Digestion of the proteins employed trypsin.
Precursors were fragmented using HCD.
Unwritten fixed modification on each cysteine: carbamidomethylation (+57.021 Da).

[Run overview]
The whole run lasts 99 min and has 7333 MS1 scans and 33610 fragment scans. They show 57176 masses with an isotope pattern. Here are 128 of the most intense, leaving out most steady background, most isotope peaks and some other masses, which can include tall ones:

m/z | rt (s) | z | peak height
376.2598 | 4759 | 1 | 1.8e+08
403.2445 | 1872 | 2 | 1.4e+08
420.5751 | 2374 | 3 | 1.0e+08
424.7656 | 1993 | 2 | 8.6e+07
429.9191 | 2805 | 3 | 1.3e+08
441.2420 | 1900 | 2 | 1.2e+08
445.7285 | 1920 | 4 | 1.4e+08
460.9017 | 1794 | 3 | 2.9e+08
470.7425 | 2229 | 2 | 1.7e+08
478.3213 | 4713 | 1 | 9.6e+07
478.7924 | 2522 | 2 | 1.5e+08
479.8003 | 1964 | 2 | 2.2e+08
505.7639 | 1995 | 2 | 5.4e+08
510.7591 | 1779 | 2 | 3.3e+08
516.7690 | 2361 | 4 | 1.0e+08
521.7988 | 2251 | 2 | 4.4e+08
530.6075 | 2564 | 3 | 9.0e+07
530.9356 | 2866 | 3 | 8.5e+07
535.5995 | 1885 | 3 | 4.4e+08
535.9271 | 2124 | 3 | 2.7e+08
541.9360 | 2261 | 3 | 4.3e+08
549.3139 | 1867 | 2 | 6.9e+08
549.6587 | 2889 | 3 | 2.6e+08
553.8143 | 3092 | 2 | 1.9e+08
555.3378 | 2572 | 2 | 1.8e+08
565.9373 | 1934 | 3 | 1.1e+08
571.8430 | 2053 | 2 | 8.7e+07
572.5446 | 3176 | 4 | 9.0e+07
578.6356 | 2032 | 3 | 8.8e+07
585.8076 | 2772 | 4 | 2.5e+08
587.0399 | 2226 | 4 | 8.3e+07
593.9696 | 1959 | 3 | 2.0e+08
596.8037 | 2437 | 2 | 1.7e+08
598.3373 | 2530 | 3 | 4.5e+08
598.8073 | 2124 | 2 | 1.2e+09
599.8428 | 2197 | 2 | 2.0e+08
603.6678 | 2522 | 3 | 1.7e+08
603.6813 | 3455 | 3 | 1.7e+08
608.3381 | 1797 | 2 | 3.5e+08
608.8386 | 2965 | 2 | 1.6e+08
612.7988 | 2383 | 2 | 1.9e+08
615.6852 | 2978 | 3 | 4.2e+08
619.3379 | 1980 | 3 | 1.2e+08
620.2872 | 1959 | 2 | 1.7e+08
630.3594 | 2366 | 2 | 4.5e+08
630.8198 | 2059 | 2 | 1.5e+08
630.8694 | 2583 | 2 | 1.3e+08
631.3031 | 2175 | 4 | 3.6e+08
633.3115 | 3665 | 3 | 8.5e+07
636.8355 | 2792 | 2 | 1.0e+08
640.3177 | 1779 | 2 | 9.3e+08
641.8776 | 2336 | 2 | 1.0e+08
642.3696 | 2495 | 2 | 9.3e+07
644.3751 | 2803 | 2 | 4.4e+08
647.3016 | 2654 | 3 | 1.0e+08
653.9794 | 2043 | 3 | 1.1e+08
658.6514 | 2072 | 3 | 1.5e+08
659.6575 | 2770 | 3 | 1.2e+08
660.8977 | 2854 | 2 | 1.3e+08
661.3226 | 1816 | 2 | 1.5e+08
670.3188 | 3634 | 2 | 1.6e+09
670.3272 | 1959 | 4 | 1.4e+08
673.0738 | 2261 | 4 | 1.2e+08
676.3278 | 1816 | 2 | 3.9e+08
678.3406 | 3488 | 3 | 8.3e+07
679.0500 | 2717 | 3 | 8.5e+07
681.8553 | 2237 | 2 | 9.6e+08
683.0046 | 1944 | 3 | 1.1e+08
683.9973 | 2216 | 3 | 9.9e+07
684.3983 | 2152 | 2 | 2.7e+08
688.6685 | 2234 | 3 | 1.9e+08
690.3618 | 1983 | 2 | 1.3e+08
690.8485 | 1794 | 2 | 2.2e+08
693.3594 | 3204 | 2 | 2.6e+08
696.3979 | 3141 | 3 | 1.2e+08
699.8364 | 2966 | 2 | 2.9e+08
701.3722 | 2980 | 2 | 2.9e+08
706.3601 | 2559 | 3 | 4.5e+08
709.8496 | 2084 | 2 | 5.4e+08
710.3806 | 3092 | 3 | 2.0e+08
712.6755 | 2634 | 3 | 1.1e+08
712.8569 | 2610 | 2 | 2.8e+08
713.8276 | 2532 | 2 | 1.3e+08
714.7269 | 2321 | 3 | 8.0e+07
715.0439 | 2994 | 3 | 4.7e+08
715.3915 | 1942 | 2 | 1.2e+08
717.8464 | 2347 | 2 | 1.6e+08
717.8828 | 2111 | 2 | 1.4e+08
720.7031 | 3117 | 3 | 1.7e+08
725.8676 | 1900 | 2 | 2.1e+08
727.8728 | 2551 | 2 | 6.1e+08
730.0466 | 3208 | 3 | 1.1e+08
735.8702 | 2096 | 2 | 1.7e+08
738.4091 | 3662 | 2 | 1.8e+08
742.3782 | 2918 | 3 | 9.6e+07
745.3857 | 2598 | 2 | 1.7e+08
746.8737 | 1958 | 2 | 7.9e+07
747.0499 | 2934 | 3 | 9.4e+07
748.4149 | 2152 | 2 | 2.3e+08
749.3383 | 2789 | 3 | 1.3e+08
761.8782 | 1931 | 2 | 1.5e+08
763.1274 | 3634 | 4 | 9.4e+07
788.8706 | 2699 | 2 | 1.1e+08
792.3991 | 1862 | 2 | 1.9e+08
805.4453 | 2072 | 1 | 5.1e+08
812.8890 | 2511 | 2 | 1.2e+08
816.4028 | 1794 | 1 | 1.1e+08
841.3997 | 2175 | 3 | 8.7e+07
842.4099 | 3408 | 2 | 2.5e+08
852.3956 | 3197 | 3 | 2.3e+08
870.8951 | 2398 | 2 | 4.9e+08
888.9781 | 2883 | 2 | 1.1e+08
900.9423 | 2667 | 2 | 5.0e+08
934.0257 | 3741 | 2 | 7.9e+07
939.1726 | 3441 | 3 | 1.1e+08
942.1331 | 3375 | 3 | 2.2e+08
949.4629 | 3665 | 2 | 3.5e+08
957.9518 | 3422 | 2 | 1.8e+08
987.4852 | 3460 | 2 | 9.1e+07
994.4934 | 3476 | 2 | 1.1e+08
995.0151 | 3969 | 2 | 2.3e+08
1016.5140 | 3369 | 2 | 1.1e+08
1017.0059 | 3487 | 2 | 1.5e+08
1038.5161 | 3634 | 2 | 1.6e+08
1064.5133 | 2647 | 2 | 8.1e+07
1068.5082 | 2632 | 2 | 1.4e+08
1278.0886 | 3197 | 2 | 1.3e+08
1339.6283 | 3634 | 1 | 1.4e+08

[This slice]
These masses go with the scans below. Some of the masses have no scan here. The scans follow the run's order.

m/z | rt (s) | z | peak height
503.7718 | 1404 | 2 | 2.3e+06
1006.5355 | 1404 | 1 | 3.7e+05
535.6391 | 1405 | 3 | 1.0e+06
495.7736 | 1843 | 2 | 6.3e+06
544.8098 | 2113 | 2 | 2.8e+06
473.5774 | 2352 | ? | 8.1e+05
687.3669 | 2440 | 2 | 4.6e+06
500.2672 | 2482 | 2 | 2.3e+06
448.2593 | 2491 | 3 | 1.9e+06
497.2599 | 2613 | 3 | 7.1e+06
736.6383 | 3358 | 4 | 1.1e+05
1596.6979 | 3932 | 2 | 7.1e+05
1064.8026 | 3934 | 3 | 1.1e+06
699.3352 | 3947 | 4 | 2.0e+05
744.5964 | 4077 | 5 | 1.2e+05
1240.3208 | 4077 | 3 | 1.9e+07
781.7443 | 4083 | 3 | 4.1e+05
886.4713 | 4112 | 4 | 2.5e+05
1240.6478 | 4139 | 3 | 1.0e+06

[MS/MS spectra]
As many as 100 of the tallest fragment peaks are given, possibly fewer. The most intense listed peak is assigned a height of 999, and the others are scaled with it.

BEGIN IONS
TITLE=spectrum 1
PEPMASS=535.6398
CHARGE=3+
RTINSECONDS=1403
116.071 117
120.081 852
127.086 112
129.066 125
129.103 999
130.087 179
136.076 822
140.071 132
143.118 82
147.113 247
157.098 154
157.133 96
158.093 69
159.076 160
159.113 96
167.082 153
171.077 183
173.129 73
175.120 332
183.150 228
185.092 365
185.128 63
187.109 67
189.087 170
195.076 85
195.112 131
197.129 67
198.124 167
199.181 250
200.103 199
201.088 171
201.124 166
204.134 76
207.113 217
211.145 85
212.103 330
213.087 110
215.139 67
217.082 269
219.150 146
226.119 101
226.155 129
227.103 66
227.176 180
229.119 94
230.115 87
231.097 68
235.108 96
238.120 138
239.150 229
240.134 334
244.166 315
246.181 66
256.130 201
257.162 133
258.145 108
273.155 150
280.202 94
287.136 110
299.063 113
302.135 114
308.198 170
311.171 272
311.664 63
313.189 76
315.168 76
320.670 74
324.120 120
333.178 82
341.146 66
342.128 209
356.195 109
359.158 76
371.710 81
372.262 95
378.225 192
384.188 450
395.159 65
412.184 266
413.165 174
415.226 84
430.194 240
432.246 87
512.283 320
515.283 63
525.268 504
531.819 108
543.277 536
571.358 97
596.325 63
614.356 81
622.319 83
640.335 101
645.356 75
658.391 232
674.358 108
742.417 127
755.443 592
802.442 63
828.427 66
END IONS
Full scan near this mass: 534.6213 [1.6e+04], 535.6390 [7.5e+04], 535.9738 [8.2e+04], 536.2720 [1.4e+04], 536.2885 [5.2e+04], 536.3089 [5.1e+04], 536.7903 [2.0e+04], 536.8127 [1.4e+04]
Candidate peptides:
1. QTEALPPIPSAQKPK 99%
Peak assignments:
129.103	y1-H2O
130.087	y1-NH3
147.113	y1
212.103	b2-H2O
213.087	b2-NH3
226.155	y2-H2O
230.115	b2
238.120	internal PSA-H2O
244.166	y2
256.130	internal PSA
287.136	internal SAQ
302.135	internal TEA
308.198	internal LPP
341.146	b3-H2O
342.128	b3-NH3
359.158	b3
372.262	y3
378.225	y7(2+)
384.188	internal PSAQ
412.184	b4-H2O
413.165	b4-NH3
430.194	b4
512.283	internal PSAQK
515.283	a5
525.268	b5-H2O
531.819	y10(2+)
543.277	b5
571.358	y5
622.319	b6-H2O
640.335	b6
658.391	y6
755.443	y7

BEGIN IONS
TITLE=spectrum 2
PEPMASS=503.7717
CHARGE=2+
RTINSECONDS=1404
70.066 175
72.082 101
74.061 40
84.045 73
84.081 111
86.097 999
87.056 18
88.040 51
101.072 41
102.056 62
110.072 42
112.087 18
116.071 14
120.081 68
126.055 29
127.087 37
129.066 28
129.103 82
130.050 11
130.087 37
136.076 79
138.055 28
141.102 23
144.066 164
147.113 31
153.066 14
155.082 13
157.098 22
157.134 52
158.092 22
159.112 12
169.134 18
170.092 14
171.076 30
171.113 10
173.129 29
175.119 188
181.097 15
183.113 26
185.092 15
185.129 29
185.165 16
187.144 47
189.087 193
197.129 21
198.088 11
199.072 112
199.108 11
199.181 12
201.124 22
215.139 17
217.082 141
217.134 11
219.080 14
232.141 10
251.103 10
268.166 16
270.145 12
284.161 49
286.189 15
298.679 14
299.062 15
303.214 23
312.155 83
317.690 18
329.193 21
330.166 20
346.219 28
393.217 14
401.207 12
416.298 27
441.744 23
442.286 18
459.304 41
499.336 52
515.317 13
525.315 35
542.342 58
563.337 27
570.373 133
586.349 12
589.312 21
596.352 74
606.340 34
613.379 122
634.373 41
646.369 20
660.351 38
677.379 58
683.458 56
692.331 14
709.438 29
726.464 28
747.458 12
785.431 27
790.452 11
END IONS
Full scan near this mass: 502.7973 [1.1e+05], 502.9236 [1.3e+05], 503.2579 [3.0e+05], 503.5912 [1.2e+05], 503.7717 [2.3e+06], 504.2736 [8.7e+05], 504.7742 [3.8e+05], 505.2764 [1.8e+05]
Candidate peptides:
1. DTLAM(+15.99)IK(+43.01)R 90%
Peak assignments:
74.061	T immonium
86.097	L/I immonium
88.040	a1
112.087	R-NH3 immonium
157.134	internal LA-CO
158.092	y1-NH3
175.119	y1
185.129	internal LA
187.144	internal TL-CO
189.087	a2
197.129	internal TL-H2O
199.072	b2-H2O
215.139	internal TL
217.082	b2
219.080	internal AM(+15.99)
312.155	b3-H2O
329.193	y2-NH3
330.166	b3
346.219	y2
401.207	b4
459.304	y3
542.342	y4-CH4SO
589.312	y4-NH3
606.340	y4
613.379	y5-CH4SO
660.351	y5-NH3
677.379	y5
726.464	y6-CH4SO

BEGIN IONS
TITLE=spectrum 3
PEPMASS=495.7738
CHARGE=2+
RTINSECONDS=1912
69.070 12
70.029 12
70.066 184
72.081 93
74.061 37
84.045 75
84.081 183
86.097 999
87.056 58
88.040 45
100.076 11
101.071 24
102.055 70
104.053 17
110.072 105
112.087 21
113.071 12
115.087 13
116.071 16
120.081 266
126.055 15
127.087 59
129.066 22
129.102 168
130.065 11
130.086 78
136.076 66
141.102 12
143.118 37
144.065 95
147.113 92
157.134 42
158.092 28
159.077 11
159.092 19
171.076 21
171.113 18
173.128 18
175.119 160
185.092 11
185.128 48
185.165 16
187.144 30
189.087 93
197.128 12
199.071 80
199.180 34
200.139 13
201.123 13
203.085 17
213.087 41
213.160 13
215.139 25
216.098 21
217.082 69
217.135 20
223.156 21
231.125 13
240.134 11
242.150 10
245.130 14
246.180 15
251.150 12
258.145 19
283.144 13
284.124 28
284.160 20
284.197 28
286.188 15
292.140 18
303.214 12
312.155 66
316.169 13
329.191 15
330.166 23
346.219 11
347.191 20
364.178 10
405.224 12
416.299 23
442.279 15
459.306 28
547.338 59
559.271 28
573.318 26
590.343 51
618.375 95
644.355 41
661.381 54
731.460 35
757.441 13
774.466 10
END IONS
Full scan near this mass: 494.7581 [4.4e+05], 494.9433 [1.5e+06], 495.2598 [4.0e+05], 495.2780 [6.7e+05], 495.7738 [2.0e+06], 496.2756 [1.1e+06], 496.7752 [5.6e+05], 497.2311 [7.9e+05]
Relative to scan 2, the neutral mass is about 16.00 Da lighter. Recurring here: that scan's b2, b3, y1, y2 and y3. Shifted by that mass: that scan's y4 to 590.343, y5 to 661.381.
Candidate peptides:
1. DTLAMIK(+43.01)R 90%
Peak assignments:
74.061	T immonium
86.097	L/I immonium
88.040	a1
104.053	M immonium
112.087	R-NH3 immonium
158.092	y1-NH3
175.119	y1
189.087	a2
199.071	b2-H2O
217.082	b2
312.155	b3-H2O
316.169	internal LAM
329.191	y2-NH3
330.166	b3
346.219	y2
442.279	y3-NH3
459.306	y3
573.318	y4-NH3
590.343	y4
644.355	y5-NH3
661.381	y5
757.441	y6-NH3
774.466	y6

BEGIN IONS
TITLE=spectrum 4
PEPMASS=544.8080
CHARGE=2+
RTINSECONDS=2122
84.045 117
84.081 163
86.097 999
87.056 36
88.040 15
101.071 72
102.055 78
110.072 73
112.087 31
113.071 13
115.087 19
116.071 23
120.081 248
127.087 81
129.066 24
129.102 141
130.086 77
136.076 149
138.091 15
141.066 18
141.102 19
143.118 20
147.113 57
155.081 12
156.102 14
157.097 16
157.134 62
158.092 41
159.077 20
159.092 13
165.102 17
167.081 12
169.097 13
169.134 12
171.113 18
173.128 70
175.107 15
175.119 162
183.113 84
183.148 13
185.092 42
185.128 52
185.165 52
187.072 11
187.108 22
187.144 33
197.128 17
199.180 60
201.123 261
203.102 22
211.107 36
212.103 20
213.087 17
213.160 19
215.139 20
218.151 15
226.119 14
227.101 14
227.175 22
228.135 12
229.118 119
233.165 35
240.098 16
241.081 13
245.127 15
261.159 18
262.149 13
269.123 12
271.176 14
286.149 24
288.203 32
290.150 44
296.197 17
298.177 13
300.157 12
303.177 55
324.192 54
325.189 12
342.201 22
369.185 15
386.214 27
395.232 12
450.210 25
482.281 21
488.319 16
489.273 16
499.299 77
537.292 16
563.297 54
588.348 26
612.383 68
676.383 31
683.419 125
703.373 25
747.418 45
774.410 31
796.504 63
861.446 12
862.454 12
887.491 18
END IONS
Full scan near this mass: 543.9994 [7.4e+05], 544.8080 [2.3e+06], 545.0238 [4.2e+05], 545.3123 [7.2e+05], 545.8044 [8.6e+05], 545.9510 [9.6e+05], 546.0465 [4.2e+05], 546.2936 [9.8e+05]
Candidate peptides:
1. EVIAILM(+15.99)QR 99%
Peak assignments:
84.045	E-H2O immonium
86.097	L/I immonium
101.071	Q immonium
102.055	a1
112.087	R-NH3 immonium
158.092	y1-NH3
175.119	y1
201.123	a2
211.107	b2-H2O
229.118	b2
286.149	y2-NH3
303.177	y2
324.192	b3-H2O
342.201	b3
386.214	y3-CH4SO
395.232	b4-H2O
450.210	y3
499.299	y4-CH4SO
563.297	y4
612.383	y5-CH4SO
676.383	y5
683.419	y6-CH4SO
747.418	y6
796.504	y7-CH4SO

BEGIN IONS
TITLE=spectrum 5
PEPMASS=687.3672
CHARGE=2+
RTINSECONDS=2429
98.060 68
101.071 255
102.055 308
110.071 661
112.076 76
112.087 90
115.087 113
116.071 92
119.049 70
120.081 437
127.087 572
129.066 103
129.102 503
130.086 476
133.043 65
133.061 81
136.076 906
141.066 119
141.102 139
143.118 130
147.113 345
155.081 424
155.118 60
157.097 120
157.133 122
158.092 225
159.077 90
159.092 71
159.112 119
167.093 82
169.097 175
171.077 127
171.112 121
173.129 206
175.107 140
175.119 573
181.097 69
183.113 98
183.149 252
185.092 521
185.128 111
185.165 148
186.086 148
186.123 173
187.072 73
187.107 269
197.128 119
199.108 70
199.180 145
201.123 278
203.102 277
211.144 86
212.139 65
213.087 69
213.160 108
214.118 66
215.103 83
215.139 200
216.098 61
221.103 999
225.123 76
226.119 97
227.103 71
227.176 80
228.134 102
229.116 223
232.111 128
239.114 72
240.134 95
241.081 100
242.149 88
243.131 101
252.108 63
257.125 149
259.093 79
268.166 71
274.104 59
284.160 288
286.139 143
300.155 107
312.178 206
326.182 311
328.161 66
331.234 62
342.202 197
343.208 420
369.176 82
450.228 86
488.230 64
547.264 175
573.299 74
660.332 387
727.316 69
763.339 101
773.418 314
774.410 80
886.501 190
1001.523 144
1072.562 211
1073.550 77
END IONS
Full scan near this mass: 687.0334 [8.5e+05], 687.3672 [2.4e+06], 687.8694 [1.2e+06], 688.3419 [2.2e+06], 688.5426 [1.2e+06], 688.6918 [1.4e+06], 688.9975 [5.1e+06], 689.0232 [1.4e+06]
Candidate peptides:
1. TTVADLISTEPAR 99%
Peak assignments:
102.055	E immonium
112.087	R-NH3 immonium
158.092	y1-NH3
175.107	a2
175.119	y1
185.092	b2-H2O
203.102	b2
284.160	b3-H2O
286.139	internal VAD
300.155	internal ADL
326.182	y3-NH3
342.202	internal DLI
343.208	y3
488.230	b5
573.299	y5
660.332	y6
773.418	y7
886.501	y8
1001.523	y9
1072.562	y10

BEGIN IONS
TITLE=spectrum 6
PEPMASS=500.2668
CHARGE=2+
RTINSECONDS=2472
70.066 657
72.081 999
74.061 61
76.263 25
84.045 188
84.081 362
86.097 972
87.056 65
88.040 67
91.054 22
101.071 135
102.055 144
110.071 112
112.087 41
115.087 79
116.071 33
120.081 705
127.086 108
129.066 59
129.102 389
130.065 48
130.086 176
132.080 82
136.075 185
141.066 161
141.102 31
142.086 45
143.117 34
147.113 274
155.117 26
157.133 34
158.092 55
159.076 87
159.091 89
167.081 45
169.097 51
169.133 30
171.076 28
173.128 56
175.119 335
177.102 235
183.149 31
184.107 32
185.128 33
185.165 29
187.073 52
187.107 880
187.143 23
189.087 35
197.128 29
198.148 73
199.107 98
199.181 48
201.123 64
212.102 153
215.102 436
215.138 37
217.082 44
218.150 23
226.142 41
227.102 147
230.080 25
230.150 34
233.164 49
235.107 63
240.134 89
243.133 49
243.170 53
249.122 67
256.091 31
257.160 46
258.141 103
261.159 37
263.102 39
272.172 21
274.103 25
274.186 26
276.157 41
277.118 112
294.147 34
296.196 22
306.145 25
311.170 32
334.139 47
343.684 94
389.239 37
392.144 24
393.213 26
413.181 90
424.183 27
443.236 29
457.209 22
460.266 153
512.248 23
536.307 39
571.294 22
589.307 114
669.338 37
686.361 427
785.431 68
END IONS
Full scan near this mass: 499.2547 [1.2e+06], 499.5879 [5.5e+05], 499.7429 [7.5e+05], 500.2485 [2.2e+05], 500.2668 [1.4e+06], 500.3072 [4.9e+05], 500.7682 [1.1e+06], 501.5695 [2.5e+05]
Candidate peptides:
1. DVVPEWVR 99%
Peak assignments:
70.066	P immonium
72.081	V immonium
84.045	E-H2O immonium
88.040	a1
102.055	E immonium
112.087	R-NH3 immonium
158.092	y1-NH3
159.091	W immonium
175.119	y1
187.107	a2
215.102	b2
257.160	y2-NH3
274.186	y2
296.196	internal VVP
343.684	y5(2+)
413.181	internal PEW
443.236	y3-NH3
460.266	y3
512.248	internal VPEW
571.294	y4-H2O
589.307	y4
669.338	y5-NH3
686.361	y5
785.431	y6

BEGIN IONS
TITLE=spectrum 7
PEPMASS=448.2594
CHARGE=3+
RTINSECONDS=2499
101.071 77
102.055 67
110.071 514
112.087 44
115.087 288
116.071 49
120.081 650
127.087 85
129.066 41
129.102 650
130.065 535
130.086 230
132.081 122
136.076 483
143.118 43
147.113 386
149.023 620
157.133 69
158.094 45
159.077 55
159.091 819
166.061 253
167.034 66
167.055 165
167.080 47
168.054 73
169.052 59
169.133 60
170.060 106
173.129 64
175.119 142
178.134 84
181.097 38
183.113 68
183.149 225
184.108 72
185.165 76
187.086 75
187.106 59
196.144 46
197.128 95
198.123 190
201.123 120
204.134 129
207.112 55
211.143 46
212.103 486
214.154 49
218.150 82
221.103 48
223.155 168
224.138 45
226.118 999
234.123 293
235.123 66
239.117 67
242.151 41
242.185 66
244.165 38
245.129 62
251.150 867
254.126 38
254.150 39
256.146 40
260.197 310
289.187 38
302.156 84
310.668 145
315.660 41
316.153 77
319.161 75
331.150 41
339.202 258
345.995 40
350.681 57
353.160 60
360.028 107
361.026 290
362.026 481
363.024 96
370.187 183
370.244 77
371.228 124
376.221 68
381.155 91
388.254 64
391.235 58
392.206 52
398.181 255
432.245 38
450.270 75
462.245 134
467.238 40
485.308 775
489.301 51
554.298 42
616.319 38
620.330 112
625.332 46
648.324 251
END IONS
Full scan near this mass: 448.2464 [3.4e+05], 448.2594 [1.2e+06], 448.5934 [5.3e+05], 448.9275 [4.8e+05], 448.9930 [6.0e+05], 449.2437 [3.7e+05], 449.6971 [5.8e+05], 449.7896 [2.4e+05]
Candidate peptides:
1. LHPNWPIPQLK 99%
Peak assignments:
101.071	Q immonium
110.071	H immonium
129.102	y1-H2O
130.086	y1-NH3
147.113	y1
159.091	W immonium
223.155	a2
242.185	y2-H2O
251.150	b2
260.197	y2
315.660	b5-H2O(2+)
316.153	b5-NH3(2+)
339.202	internal IPQ
370.244	y3-H2O
371.228	y3-NH3
388.254	y3
398.181	internal PNW
462.245	b4
485.308	y4
620.330	a5
648.324	b5

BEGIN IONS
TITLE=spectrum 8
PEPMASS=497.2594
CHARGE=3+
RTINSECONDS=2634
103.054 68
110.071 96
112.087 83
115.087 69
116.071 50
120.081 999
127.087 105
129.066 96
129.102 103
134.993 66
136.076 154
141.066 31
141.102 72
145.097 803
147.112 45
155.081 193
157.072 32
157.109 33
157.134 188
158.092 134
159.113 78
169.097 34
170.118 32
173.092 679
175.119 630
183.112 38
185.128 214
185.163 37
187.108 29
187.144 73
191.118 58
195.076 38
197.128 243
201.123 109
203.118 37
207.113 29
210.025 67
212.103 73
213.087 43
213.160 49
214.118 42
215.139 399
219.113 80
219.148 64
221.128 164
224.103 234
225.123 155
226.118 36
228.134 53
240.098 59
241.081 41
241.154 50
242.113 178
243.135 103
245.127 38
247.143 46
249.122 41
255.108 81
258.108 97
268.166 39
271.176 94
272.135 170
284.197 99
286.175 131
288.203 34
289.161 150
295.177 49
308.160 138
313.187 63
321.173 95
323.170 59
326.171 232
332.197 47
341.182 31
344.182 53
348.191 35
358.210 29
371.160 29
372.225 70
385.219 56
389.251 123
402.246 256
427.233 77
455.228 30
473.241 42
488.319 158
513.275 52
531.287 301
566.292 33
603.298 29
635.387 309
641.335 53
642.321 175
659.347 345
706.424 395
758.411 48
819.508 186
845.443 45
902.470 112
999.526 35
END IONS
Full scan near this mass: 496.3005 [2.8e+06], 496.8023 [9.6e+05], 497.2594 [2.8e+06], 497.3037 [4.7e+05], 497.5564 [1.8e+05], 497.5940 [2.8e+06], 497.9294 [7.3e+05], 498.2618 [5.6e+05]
Candidate peptides:
1. ELTFPGSVQEINR 99%
Peak assignments:
112.087	R-NH3 immonium
120.081	F immonium
157.109	y1-H2O
158.092	y1-NH3
175.119	y1
215.139	a2
224.103	internal PGS-H2O
225.123	b2-H2O
242.113	internal PGS
243.135	b2
272.135	y2-NH3
289.161	y2
321.173	y5-H2O(2+)
326.171	b3-H2O
341.182	internal PGSV
344.182	b3
385.219	y3-NH3
402.246	y3
473.241	b4-H2O
513.275	y4-H2O
531.287	y4
641.335	y5-H2O
642.321	y5-NH3
659.347	y5
758.411	y6
845.443	y7
902.470	y8
999.526	y9
Likely co-fragmented peptide: TALAFVTLR [z=2] - b2 173.092, b3 286.175, y2 288.203, y3 389.251, y4 488.319, y5 635.387, y6 706.424, y7 819.508

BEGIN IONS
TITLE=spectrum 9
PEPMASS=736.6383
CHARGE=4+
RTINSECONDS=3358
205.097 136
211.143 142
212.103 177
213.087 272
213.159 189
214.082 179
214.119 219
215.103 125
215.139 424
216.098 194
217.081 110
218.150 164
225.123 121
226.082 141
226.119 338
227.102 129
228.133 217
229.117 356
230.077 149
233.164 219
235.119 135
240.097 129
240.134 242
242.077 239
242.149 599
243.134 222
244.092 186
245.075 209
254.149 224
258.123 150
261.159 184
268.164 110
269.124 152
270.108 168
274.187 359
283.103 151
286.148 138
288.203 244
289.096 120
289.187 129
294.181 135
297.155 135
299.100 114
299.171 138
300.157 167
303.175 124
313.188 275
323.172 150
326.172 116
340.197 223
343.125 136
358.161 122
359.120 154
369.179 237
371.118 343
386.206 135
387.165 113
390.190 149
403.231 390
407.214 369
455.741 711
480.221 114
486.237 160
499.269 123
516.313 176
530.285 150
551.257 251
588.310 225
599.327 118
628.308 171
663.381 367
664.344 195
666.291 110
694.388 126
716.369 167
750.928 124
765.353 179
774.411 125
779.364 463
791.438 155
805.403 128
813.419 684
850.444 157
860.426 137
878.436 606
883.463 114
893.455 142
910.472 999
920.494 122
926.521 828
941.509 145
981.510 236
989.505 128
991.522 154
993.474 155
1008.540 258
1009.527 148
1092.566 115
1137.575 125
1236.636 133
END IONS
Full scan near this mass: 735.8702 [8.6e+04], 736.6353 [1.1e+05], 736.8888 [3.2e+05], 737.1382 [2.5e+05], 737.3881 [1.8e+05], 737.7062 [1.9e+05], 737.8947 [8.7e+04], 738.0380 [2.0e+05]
Candidate peptides:
1. AAVAWEPNKPLTIEDVEVAPPQANEVR 90%
Peak assignments:
242.149	b3
268.164	internal VAP
274.187	y2
286.148	y5-NH3(2+)
297.155	internal PQA
300.157	internal EVA
313.188	b4
323.172	internal PPQ
340.197	internal PNK
358.161	internal IED
386.206	y3-NH3
387.165	internal AWE
403.231	y3
407.214	y7(2+)
455.741	y8(2+)
486.237	internal VAWE
499.269	b5
588.310	y5
628.308	b6
716.369	y6
813.419	y7
893.455	y8-NH3
910.472	y8
981.510	y9

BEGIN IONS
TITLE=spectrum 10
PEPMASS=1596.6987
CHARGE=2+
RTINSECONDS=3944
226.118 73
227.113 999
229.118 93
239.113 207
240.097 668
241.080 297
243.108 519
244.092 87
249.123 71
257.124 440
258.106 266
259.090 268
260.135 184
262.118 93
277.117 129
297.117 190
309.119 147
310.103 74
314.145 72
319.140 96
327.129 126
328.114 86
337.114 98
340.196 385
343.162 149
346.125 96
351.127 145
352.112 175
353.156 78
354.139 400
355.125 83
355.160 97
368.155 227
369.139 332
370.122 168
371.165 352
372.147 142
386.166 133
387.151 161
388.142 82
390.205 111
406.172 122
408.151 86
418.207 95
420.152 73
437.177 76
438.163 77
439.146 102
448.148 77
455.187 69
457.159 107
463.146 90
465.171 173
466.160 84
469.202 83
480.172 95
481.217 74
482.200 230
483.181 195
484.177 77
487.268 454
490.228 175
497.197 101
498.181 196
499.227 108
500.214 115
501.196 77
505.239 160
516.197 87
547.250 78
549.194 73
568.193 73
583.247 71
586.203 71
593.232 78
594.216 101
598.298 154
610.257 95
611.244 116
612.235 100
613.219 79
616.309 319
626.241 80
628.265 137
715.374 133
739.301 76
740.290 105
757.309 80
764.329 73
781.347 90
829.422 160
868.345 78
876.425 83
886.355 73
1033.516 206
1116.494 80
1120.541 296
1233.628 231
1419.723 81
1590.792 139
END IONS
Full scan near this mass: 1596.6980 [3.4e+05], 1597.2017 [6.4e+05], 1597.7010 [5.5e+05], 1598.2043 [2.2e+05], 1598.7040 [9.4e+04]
Candidate peptides:
1. GGQQQEEESEEQNEGNSVLSGFNVEFLAH 99%
Peak assignments:
227.113	y2
243.108	b3
314.145	internal GQQ
319.140	internal GFN
328.114	internal EES-H2O
340.196	y3
343.162	internal NVE
346.125	internal EES
353.156	b4-H2O
354.139	b4-NH3
368.155	internal QQE-H2O
369.139	internal QEE-H2O
371.165	b4
386.166	internal QQE
387.151	internal QEE
390.205	internal EFL
406.172	internal SGFN
418.207	internal GFNV
481.217	b5-H2O
482.200	b5-NH3
487.268	y4
490.228	internal FNVE
499.227	b5
501.196	internal EEQN
516.197	internal QEEE
598.298	y5-H2O
610.257	b6-H2O
611.244	b6-NH3
616.309	y5
628.265	b6
715.374	y6
739.301	b7-H2O
740.290	b7-NH3
757.309	b7
829.422	y7
868.345	b8-H2O
886.355	b8
1033.516	y9
1120.541	y10
1233.628	y11
1419.723	y13
1590.792	y15

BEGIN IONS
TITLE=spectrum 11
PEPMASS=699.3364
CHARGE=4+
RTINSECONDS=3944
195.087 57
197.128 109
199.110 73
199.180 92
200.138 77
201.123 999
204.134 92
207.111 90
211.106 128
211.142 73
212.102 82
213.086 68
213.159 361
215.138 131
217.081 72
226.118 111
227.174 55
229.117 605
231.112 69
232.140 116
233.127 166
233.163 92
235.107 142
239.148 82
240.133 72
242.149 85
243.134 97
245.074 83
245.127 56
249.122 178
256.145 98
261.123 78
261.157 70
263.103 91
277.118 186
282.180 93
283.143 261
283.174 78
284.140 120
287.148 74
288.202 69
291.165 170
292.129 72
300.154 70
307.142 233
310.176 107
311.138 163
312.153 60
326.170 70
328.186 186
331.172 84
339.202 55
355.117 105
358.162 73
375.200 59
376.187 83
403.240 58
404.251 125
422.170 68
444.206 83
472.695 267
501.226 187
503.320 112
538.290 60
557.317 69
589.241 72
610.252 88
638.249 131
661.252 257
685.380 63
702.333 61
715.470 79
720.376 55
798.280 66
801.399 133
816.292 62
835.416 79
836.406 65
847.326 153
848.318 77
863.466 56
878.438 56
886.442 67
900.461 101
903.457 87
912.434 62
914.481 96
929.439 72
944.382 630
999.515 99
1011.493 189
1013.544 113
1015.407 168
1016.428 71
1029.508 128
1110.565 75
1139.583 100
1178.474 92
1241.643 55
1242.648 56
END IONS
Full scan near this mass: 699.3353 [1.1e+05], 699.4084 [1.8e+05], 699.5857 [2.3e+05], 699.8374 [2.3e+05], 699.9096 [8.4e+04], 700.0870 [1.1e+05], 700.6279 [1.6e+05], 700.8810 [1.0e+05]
Candidate peptides:
1. EVVLDETKDVLVEFYAPWCGHCK 99%
Peak assignments:
201.123	a2
211.106	b2-H2O
229.117	b2
307.142	y2
310.176	b3-H2O
328.186	b3
355.117	internal CGH
358.162	internal LDE
376.187	internal VEF
444.206	y3
472.695	y7(2+)
501.226	y4
538.290	b5-H2O
638.249	internal PWCGH
661.252	y5
798.280	internal PWCGHC
847.326	y6
914.481	b8
944.382	y7
1011.493	b9-H2O
1015.407	y8
1029.508	b9
1110.565	b10-H2O
1178.474	y9
1241.643	b11
1242.648	b11 M+1

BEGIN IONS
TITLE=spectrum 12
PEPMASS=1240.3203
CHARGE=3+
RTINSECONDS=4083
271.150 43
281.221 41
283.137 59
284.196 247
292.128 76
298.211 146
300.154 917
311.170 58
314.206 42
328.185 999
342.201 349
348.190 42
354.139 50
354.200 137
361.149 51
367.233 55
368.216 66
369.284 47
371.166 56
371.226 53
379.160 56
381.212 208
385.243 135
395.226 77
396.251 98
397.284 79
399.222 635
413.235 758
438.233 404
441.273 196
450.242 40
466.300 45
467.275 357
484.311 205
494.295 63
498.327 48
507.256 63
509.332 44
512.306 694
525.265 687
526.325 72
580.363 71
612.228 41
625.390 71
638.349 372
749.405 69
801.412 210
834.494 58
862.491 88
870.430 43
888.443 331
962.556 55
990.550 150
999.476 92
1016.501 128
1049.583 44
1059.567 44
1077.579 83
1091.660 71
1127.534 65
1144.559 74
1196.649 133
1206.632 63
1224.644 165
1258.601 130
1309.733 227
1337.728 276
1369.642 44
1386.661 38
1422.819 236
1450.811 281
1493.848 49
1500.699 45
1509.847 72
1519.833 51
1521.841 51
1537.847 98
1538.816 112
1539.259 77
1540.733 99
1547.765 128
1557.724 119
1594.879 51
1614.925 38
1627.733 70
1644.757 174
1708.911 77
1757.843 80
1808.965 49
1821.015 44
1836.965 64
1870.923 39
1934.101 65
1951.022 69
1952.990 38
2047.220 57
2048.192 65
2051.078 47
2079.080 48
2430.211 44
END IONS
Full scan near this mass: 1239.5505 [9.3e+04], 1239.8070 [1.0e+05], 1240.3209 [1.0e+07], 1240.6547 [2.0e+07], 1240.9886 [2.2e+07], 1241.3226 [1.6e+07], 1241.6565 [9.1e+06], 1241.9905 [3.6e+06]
Candidate peptides:
1. VLDLAIPVNRPGQLQSFLLSGNQNQQSYLSGFSK 99%
Peak assignments:
271.150	internal NR
283.137	internal PGQ
292.128	internal SGF
298.211	internal LAI
300.154	internal DLA
311.170	internal PVN
314.206	internal LLS
328.185	b3
342.201	internal LDL
348.190	internal SFL
361.149	internal QSY-H2O
371.166	internal QNQ
371.226	internal LLSG
379.160	internal QSY
381.212	y3
413.235	internal LDLA
438.233	y4
441.273	b4
484.311	a5
494.295	b5-H2O
507.256	y5-H2O
512.306	b5
525.265	y5
625.390	b6
638.349	y6
801.412	y7
870.430	y8-H2O
888.443	y8
999.476	y9-NH3
1016.501	y9
1091.660	b10
1127.534	y10-NH3
1144.559	y10
1258.601	y11
1369.642	y12-NH3
1386.661	y12
1500.699	y13
1539.259	y28-NH3(2+)
1557.724	y14
1614.925	b15
1627.733	y15-NH3
1644.757	y15
1757.843	y16
1870.923	y17

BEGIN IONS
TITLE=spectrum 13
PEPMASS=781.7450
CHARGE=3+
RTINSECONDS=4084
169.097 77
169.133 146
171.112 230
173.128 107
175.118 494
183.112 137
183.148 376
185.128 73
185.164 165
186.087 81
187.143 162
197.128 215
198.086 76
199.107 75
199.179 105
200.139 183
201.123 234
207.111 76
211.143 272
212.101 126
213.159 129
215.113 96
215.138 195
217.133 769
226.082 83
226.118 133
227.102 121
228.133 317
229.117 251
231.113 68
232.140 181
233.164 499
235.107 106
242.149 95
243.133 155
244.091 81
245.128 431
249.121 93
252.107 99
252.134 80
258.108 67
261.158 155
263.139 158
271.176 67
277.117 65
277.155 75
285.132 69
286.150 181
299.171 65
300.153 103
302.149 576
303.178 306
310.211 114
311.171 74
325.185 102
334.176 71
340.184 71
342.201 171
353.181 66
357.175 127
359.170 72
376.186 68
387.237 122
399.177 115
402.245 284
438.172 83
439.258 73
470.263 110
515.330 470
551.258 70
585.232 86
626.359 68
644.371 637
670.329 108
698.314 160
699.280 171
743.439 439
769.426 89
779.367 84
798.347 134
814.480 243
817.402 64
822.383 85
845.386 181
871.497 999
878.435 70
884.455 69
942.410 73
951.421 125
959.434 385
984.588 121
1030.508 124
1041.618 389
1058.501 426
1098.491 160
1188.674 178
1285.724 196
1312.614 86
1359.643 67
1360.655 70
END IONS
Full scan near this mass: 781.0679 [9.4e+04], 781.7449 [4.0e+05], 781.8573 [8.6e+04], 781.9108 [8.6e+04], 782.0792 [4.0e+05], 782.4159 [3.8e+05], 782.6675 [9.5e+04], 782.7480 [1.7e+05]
Candidate peptides:
1. FIDANHFNVPFGLGAVELVAGR 99%
Peak assignments:
169.133	internal VP-CO
171.112	internal GL
175.118	y1
185.164	internal LV-CO
186.087	internal AN
197.128	internal VP
201.123	internal ID-CO
213.159	internal LV
215.113	y2-NH3
215.138	internal EL-CO
217.133	internal PF-CO
228.133	internal GLG
229.117	internal ID
232.140	y2
233.164	a2
242.149	internal LGA
243.133	internal EL
245.128	internal PF
252.107	internal NH
261.158	b2
285.132	internal HF
286.150	y3-NH3
299.171	internal GLGA
300.153	internal IDA
302.149	internal PFG
303.178	y3
311.171	internal NVP
342.201	internal VEL
357.175	internal GAVE
376.186	b3
399.177	internal NHF
402.245	y4
438.172	internal DANH
515.330	y5
626.359	y6-H2O
644.371	y6
743.439	y7
814.480	y8
817.402	a7
845.386	b7
871.497	y9
942.410	b8-NH3
959.434	b8
984.588	y10
1030.508	a9
1058.501	b9
1188.674	y12
1285.724	y13
1359.643	b12
1360.655	b12 M+1

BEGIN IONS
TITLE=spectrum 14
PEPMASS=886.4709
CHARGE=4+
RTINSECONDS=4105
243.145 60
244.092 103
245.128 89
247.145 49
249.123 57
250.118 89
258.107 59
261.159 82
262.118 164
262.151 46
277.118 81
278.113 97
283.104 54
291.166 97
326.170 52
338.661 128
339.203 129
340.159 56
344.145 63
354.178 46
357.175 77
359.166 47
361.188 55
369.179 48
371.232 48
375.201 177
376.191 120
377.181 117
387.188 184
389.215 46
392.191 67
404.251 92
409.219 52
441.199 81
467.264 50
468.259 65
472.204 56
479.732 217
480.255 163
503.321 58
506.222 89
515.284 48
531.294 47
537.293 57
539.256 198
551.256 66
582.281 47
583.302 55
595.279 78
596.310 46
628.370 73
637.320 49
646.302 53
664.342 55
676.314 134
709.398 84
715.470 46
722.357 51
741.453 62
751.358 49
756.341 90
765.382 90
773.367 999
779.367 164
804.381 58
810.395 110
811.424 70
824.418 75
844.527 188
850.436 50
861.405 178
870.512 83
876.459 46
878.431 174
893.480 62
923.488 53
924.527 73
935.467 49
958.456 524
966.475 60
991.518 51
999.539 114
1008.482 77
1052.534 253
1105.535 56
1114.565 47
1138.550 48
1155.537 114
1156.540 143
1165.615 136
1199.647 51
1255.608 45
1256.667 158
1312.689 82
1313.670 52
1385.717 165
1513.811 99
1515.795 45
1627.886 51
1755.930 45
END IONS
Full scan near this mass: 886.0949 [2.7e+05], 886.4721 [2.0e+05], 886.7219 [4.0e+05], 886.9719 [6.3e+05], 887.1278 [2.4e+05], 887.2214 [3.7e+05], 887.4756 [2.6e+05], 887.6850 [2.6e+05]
Candidate peptides:
1. KNPQLQDLDIFVNYVEIKEGSLLLPHYNSR 99%
Peak assignments:
243.145	b2
245.128	y2-NH3
262.151	y2
338.661	y5(2+)
339.203	internal PQL
340.159	internal NPQ
344.145	internal DLD
357.175	internal LQD
359.166	y3-NH3
361.188	internal FVN
376.191	y3
377.181	internal VNY
387.188	y6(2+)
468.259	b4
472.204	internal QDLD
506.222	internal NYVE
539.256	y4
676.314	y5
709.398	b6
756.341	y6-NH3
773.367	y6
824.418	b7
999.539	y8
1052.534	b9
1165.615	b10
1199.647	y10
1256.667	y11
1312.689	b11
1385.717	y12
1513.811	y13
1755.930	y15
Likely co-fragmented peptide: NFLAGEEDNVISQIQKPVEDLTFPGSAQEVDR [z=4] - b2 262.118, b3 375.201, y3 389.215, y7 804.381, y8 861.405, y9 958.456

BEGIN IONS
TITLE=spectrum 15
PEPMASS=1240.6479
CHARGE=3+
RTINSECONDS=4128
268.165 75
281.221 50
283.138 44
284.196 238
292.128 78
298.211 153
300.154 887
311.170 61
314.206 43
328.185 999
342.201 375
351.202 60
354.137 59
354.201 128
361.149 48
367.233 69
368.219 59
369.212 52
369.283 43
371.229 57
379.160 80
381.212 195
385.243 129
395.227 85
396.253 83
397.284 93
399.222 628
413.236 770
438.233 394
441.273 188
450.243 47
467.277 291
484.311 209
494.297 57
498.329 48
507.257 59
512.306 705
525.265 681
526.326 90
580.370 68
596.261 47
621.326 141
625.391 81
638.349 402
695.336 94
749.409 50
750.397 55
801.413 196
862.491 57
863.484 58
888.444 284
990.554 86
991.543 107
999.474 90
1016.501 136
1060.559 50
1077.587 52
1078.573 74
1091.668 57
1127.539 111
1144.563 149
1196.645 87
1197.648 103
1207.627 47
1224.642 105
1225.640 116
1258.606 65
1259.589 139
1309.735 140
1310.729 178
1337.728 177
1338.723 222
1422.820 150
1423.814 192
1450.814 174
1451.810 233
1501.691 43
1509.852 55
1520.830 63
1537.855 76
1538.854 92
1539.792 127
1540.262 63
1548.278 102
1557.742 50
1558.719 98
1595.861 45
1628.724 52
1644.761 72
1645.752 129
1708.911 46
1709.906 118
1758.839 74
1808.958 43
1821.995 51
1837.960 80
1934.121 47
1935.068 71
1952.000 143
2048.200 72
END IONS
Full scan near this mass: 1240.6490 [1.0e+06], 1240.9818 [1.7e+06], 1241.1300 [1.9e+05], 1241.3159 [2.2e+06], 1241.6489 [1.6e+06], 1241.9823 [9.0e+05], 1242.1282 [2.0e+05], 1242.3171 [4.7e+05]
Relative to scan 12, the neutral mass is about 0.98 Da heavier. The peaks in common include scan 12's y3, y4, y5, y6, y7, y8, y9 and y10. Shifted by that mass: that scan's y11 to 1259.589, y13 to 1501.691, y14 to 1558.719, y15 to 1645.752, y16 to 1758.839.
Candidate peptides:
1. VLDLAIPVNRPGQLQSFLLSGNQN(+0.98)QQSYLSGFSK 60%
2. VLDLAIPVNRPGQLQSFLLSGN(+0.98)QNQQSYLSGFSK 20%
3. VLDLAIPVNRPGQLQSFLLSGNQ(+0.98)NQQSYLSGFSK 15%
These differ only in where the modification sits.
Peak assignments (best match):
283.138	internal PGQ
292.128	internal SGF
298.211	internal LAI
300.154	internal DLA
311.170	y6-NH3(2+)
314.206	internal LLS
328.185	b3
342.201	internal LDL
361.149	internal QSY-H2O
371.229	internal LLSG
379.160	internal QSY
381.212	y3
413.236	internal LDLA
438.233	y4
441.273	b4
484.311	a5
494.297	b5-H2O
507.257	y5-H2O
512.306	b5
525.265	y5
621.326	y6-NH3
625.391	b6
638.349	y6
801.413	y7
888.444	y8
999.474	y9-NH3
1016.501	y9
1091.668	b10
1127.539	y10-NH3
1144.563	y10
1207.627	y33(3+)
1259.589	y11
1501.691	y13
1548.278	y28(2+)
1558.719	y14
1628.724	y15-NH3
1645.752	y15
1758.839	y16

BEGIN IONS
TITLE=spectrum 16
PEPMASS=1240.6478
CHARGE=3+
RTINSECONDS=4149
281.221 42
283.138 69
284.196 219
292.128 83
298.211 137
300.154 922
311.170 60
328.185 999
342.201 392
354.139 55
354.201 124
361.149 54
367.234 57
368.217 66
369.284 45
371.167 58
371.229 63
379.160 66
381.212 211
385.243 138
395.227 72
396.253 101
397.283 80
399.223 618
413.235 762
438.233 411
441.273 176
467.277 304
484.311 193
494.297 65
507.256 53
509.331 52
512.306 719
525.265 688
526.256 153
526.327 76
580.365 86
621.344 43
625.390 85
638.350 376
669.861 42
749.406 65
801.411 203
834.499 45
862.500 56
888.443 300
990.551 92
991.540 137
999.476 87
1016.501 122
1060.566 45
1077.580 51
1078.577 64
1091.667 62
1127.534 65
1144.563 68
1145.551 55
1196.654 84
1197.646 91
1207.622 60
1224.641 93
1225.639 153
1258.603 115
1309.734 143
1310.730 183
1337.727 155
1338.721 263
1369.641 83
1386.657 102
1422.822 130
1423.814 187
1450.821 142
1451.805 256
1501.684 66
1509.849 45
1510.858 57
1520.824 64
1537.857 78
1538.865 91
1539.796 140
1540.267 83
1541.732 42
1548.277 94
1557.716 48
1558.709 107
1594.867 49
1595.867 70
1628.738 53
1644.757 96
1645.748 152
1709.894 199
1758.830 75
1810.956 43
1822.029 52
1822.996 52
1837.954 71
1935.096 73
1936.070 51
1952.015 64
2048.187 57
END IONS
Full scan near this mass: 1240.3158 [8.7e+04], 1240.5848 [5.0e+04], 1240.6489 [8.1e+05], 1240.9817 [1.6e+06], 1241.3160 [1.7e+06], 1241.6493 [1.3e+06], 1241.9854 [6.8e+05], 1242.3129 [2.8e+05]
Relative to scan 12, the neutral mass is about 0.98 Da heavier. Recurring here: scan 12's y5, y6, y7, y8, y9, y10, y11 and y12. Shifted by that mass: that scan's y13 to 1501.684, y14 to 1558.709, y15 to 1645.748, y16 to 1758.830.
Candidate peptides:
1. VLDLAIPVNRPGQLQSFLLSGN(+0.98)QNQQSYLSGFSK 90%
Peak assignments:
283.138	internal PGQ
292.128	internal SGF
298.211	internal LAI
300.154	internal DLA
311.170	internal PVN
328.185	b3
342.201	internal LDL
361.149	internal QSY-H2O
371.167	internal QNQ
371.229	internal LLSG
379.160	internal QSY
381.212	y3
413.235	internal LDLA
438.233	y4
441.273	b4
484.311	a5
494.297	b5-H2O
507.256	y5-H2O
512.306	b5
525.265	y5
621.344	internal PVNRPG
625.390	b6
638.350	y6
801.411	y7
888.443	y8
999.476	y9-NH3
1016.501	y9
1127.534	y10-NH3
1144.563	y10
1207.622	y33(3+)
1258.603	y11
1369.641	y12-NH3
1386.657	y12
1501.684	y13
1548.277	y28(2+)
1558.709	y14
1645.748	y15
1758.830	y16

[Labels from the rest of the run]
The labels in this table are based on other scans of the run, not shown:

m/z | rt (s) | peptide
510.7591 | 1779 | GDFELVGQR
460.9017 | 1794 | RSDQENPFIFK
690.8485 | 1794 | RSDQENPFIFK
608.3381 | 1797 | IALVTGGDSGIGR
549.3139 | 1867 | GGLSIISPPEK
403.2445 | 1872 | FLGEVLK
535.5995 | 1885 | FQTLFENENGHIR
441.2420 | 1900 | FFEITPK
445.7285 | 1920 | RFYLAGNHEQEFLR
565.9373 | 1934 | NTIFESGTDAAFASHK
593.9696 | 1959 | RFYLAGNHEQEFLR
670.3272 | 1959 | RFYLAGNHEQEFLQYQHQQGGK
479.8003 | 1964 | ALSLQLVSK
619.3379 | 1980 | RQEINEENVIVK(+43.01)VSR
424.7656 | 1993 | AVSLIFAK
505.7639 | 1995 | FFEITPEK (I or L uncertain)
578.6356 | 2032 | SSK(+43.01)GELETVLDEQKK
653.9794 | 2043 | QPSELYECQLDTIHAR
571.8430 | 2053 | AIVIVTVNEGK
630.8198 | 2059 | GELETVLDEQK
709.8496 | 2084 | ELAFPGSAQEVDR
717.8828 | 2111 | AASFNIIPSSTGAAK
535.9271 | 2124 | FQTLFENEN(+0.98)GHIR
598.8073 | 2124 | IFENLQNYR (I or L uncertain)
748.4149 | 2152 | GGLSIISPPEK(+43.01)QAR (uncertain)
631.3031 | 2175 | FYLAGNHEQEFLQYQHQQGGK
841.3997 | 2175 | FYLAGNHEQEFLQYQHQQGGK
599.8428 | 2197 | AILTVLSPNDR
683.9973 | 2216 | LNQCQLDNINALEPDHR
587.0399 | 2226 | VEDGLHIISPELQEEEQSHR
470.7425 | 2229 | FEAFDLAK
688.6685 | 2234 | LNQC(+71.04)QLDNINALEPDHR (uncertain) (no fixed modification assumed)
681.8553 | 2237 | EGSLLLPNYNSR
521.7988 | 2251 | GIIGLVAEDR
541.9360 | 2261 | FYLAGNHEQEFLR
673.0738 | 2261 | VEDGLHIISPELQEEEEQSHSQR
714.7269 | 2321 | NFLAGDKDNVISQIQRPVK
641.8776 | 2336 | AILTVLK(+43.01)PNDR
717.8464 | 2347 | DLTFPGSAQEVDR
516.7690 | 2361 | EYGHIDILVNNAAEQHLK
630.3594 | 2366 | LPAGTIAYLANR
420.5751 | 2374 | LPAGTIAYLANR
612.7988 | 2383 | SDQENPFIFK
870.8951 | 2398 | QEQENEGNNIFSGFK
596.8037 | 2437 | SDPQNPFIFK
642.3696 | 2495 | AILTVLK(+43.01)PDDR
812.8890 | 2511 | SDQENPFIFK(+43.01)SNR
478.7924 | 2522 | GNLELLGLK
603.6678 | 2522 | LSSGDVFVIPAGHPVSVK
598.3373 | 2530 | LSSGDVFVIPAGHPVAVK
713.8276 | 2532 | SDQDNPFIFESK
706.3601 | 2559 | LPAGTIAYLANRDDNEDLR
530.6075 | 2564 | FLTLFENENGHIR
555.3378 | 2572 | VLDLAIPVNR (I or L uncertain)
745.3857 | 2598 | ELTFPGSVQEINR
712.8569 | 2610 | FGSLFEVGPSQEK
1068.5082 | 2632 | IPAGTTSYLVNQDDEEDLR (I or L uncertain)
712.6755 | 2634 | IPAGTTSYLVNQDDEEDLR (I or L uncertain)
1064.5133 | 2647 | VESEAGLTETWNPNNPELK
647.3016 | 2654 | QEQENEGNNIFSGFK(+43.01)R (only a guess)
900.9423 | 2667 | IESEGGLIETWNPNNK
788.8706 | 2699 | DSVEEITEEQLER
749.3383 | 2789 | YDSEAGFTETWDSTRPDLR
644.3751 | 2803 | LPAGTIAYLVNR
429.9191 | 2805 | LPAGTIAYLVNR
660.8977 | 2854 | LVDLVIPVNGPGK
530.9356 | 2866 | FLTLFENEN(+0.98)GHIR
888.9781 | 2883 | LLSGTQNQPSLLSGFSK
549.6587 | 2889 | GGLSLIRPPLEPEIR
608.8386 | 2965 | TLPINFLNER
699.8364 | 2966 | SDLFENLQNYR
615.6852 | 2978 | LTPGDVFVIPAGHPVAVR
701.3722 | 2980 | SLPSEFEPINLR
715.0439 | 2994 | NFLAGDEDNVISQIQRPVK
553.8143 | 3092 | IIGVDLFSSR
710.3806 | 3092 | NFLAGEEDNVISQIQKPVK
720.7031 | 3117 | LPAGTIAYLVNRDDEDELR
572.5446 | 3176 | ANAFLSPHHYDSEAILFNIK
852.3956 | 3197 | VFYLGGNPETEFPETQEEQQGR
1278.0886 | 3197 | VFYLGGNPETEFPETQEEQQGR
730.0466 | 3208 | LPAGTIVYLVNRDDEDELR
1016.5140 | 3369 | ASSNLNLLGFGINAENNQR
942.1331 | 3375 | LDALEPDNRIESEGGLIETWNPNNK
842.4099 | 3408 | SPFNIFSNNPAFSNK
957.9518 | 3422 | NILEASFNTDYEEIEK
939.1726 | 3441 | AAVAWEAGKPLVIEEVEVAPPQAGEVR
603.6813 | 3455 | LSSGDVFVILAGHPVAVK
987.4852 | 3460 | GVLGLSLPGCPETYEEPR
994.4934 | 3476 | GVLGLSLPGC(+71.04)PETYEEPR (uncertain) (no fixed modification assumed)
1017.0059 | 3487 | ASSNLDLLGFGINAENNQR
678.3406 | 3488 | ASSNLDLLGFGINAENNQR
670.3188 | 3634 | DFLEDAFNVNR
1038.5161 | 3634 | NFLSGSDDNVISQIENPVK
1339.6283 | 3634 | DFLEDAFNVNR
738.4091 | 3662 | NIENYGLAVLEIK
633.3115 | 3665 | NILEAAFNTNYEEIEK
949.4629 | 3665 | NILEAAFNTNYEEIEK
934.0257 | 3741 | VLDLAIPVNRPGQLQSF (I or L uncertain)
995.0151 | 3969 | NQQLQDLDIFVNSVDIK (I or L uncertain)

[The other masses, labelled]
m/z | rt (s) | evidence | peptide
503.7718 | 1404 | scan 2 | DTLAM(+15.99)IK(+43.01)R
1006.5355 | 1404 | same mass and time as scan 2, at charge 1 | DTLAM(+15.99)IK(+43.01)R
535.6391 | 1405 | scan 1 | QTEALPPIPSAQKPK
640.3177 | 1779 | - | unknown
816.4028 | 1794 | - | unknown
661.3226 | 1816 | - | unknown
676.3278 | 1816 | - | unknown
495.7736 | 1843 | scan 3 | DTLAMIK(+43.01)R
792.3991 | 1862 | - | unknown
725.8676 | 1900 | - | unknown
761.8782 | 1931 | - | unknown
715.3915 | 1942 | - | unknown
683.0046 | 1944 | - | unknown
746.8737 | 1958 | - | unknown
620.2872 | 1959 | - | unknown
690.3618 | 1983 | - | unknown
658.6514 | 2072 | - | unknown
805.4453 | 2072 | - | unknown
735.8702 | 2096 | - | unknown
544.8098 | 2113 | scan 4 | EVIAILM(+15.99)QR
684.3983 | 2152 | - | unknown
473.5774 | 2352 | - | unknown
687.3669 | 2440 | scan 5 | TTVADLISTEPAR
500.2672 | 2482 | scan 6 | DVVPEWVR
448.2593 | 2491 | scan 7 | LHPNWPIPQLK
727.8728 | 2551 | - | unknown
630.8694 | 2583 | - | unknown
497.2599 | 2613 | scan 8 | ELTFPGSVQEINR
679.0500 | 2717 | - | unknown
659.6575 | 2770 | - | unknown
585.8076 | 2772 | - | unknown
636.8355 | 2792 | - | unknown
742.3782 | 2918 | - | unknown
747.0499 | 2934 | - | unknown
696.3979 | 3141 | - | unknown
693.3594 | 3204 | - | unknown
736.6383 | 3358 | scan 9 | AAVAWEPNKPLTIEDVEVAPPQANEVR
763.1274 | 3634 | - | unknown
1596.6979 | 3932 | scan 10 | GGQQQEEESEEQNEGNSVLSGFNVEFLAH
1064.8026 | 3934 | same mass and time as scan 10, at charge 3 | GGQQQEEESEEQNEGNSVLSGFNVEFLAH
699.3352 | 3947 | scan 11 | EVVLDETKDVLVEFYAPWCGHCK
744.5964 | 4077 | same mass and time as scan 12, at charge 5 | VLDLAIPVNRPGQLQSFLLSGNQNQQSYLSGFSK
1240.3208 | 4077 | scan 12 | VLDLAIPVNRPGQLQSFLLSGNQNQQSYLSGFSK
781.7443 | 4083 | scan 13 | FIDANHFNVPFGLGAVELVAGR
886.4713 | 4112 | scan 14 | KNPQLQDLDIFVNYVEIKEGSLLLPHYNSR
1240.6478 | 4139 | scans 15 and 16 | VLDLAIPVNRPGQLQSFLLSGN(+0.98)QNQQSYLSGFSK
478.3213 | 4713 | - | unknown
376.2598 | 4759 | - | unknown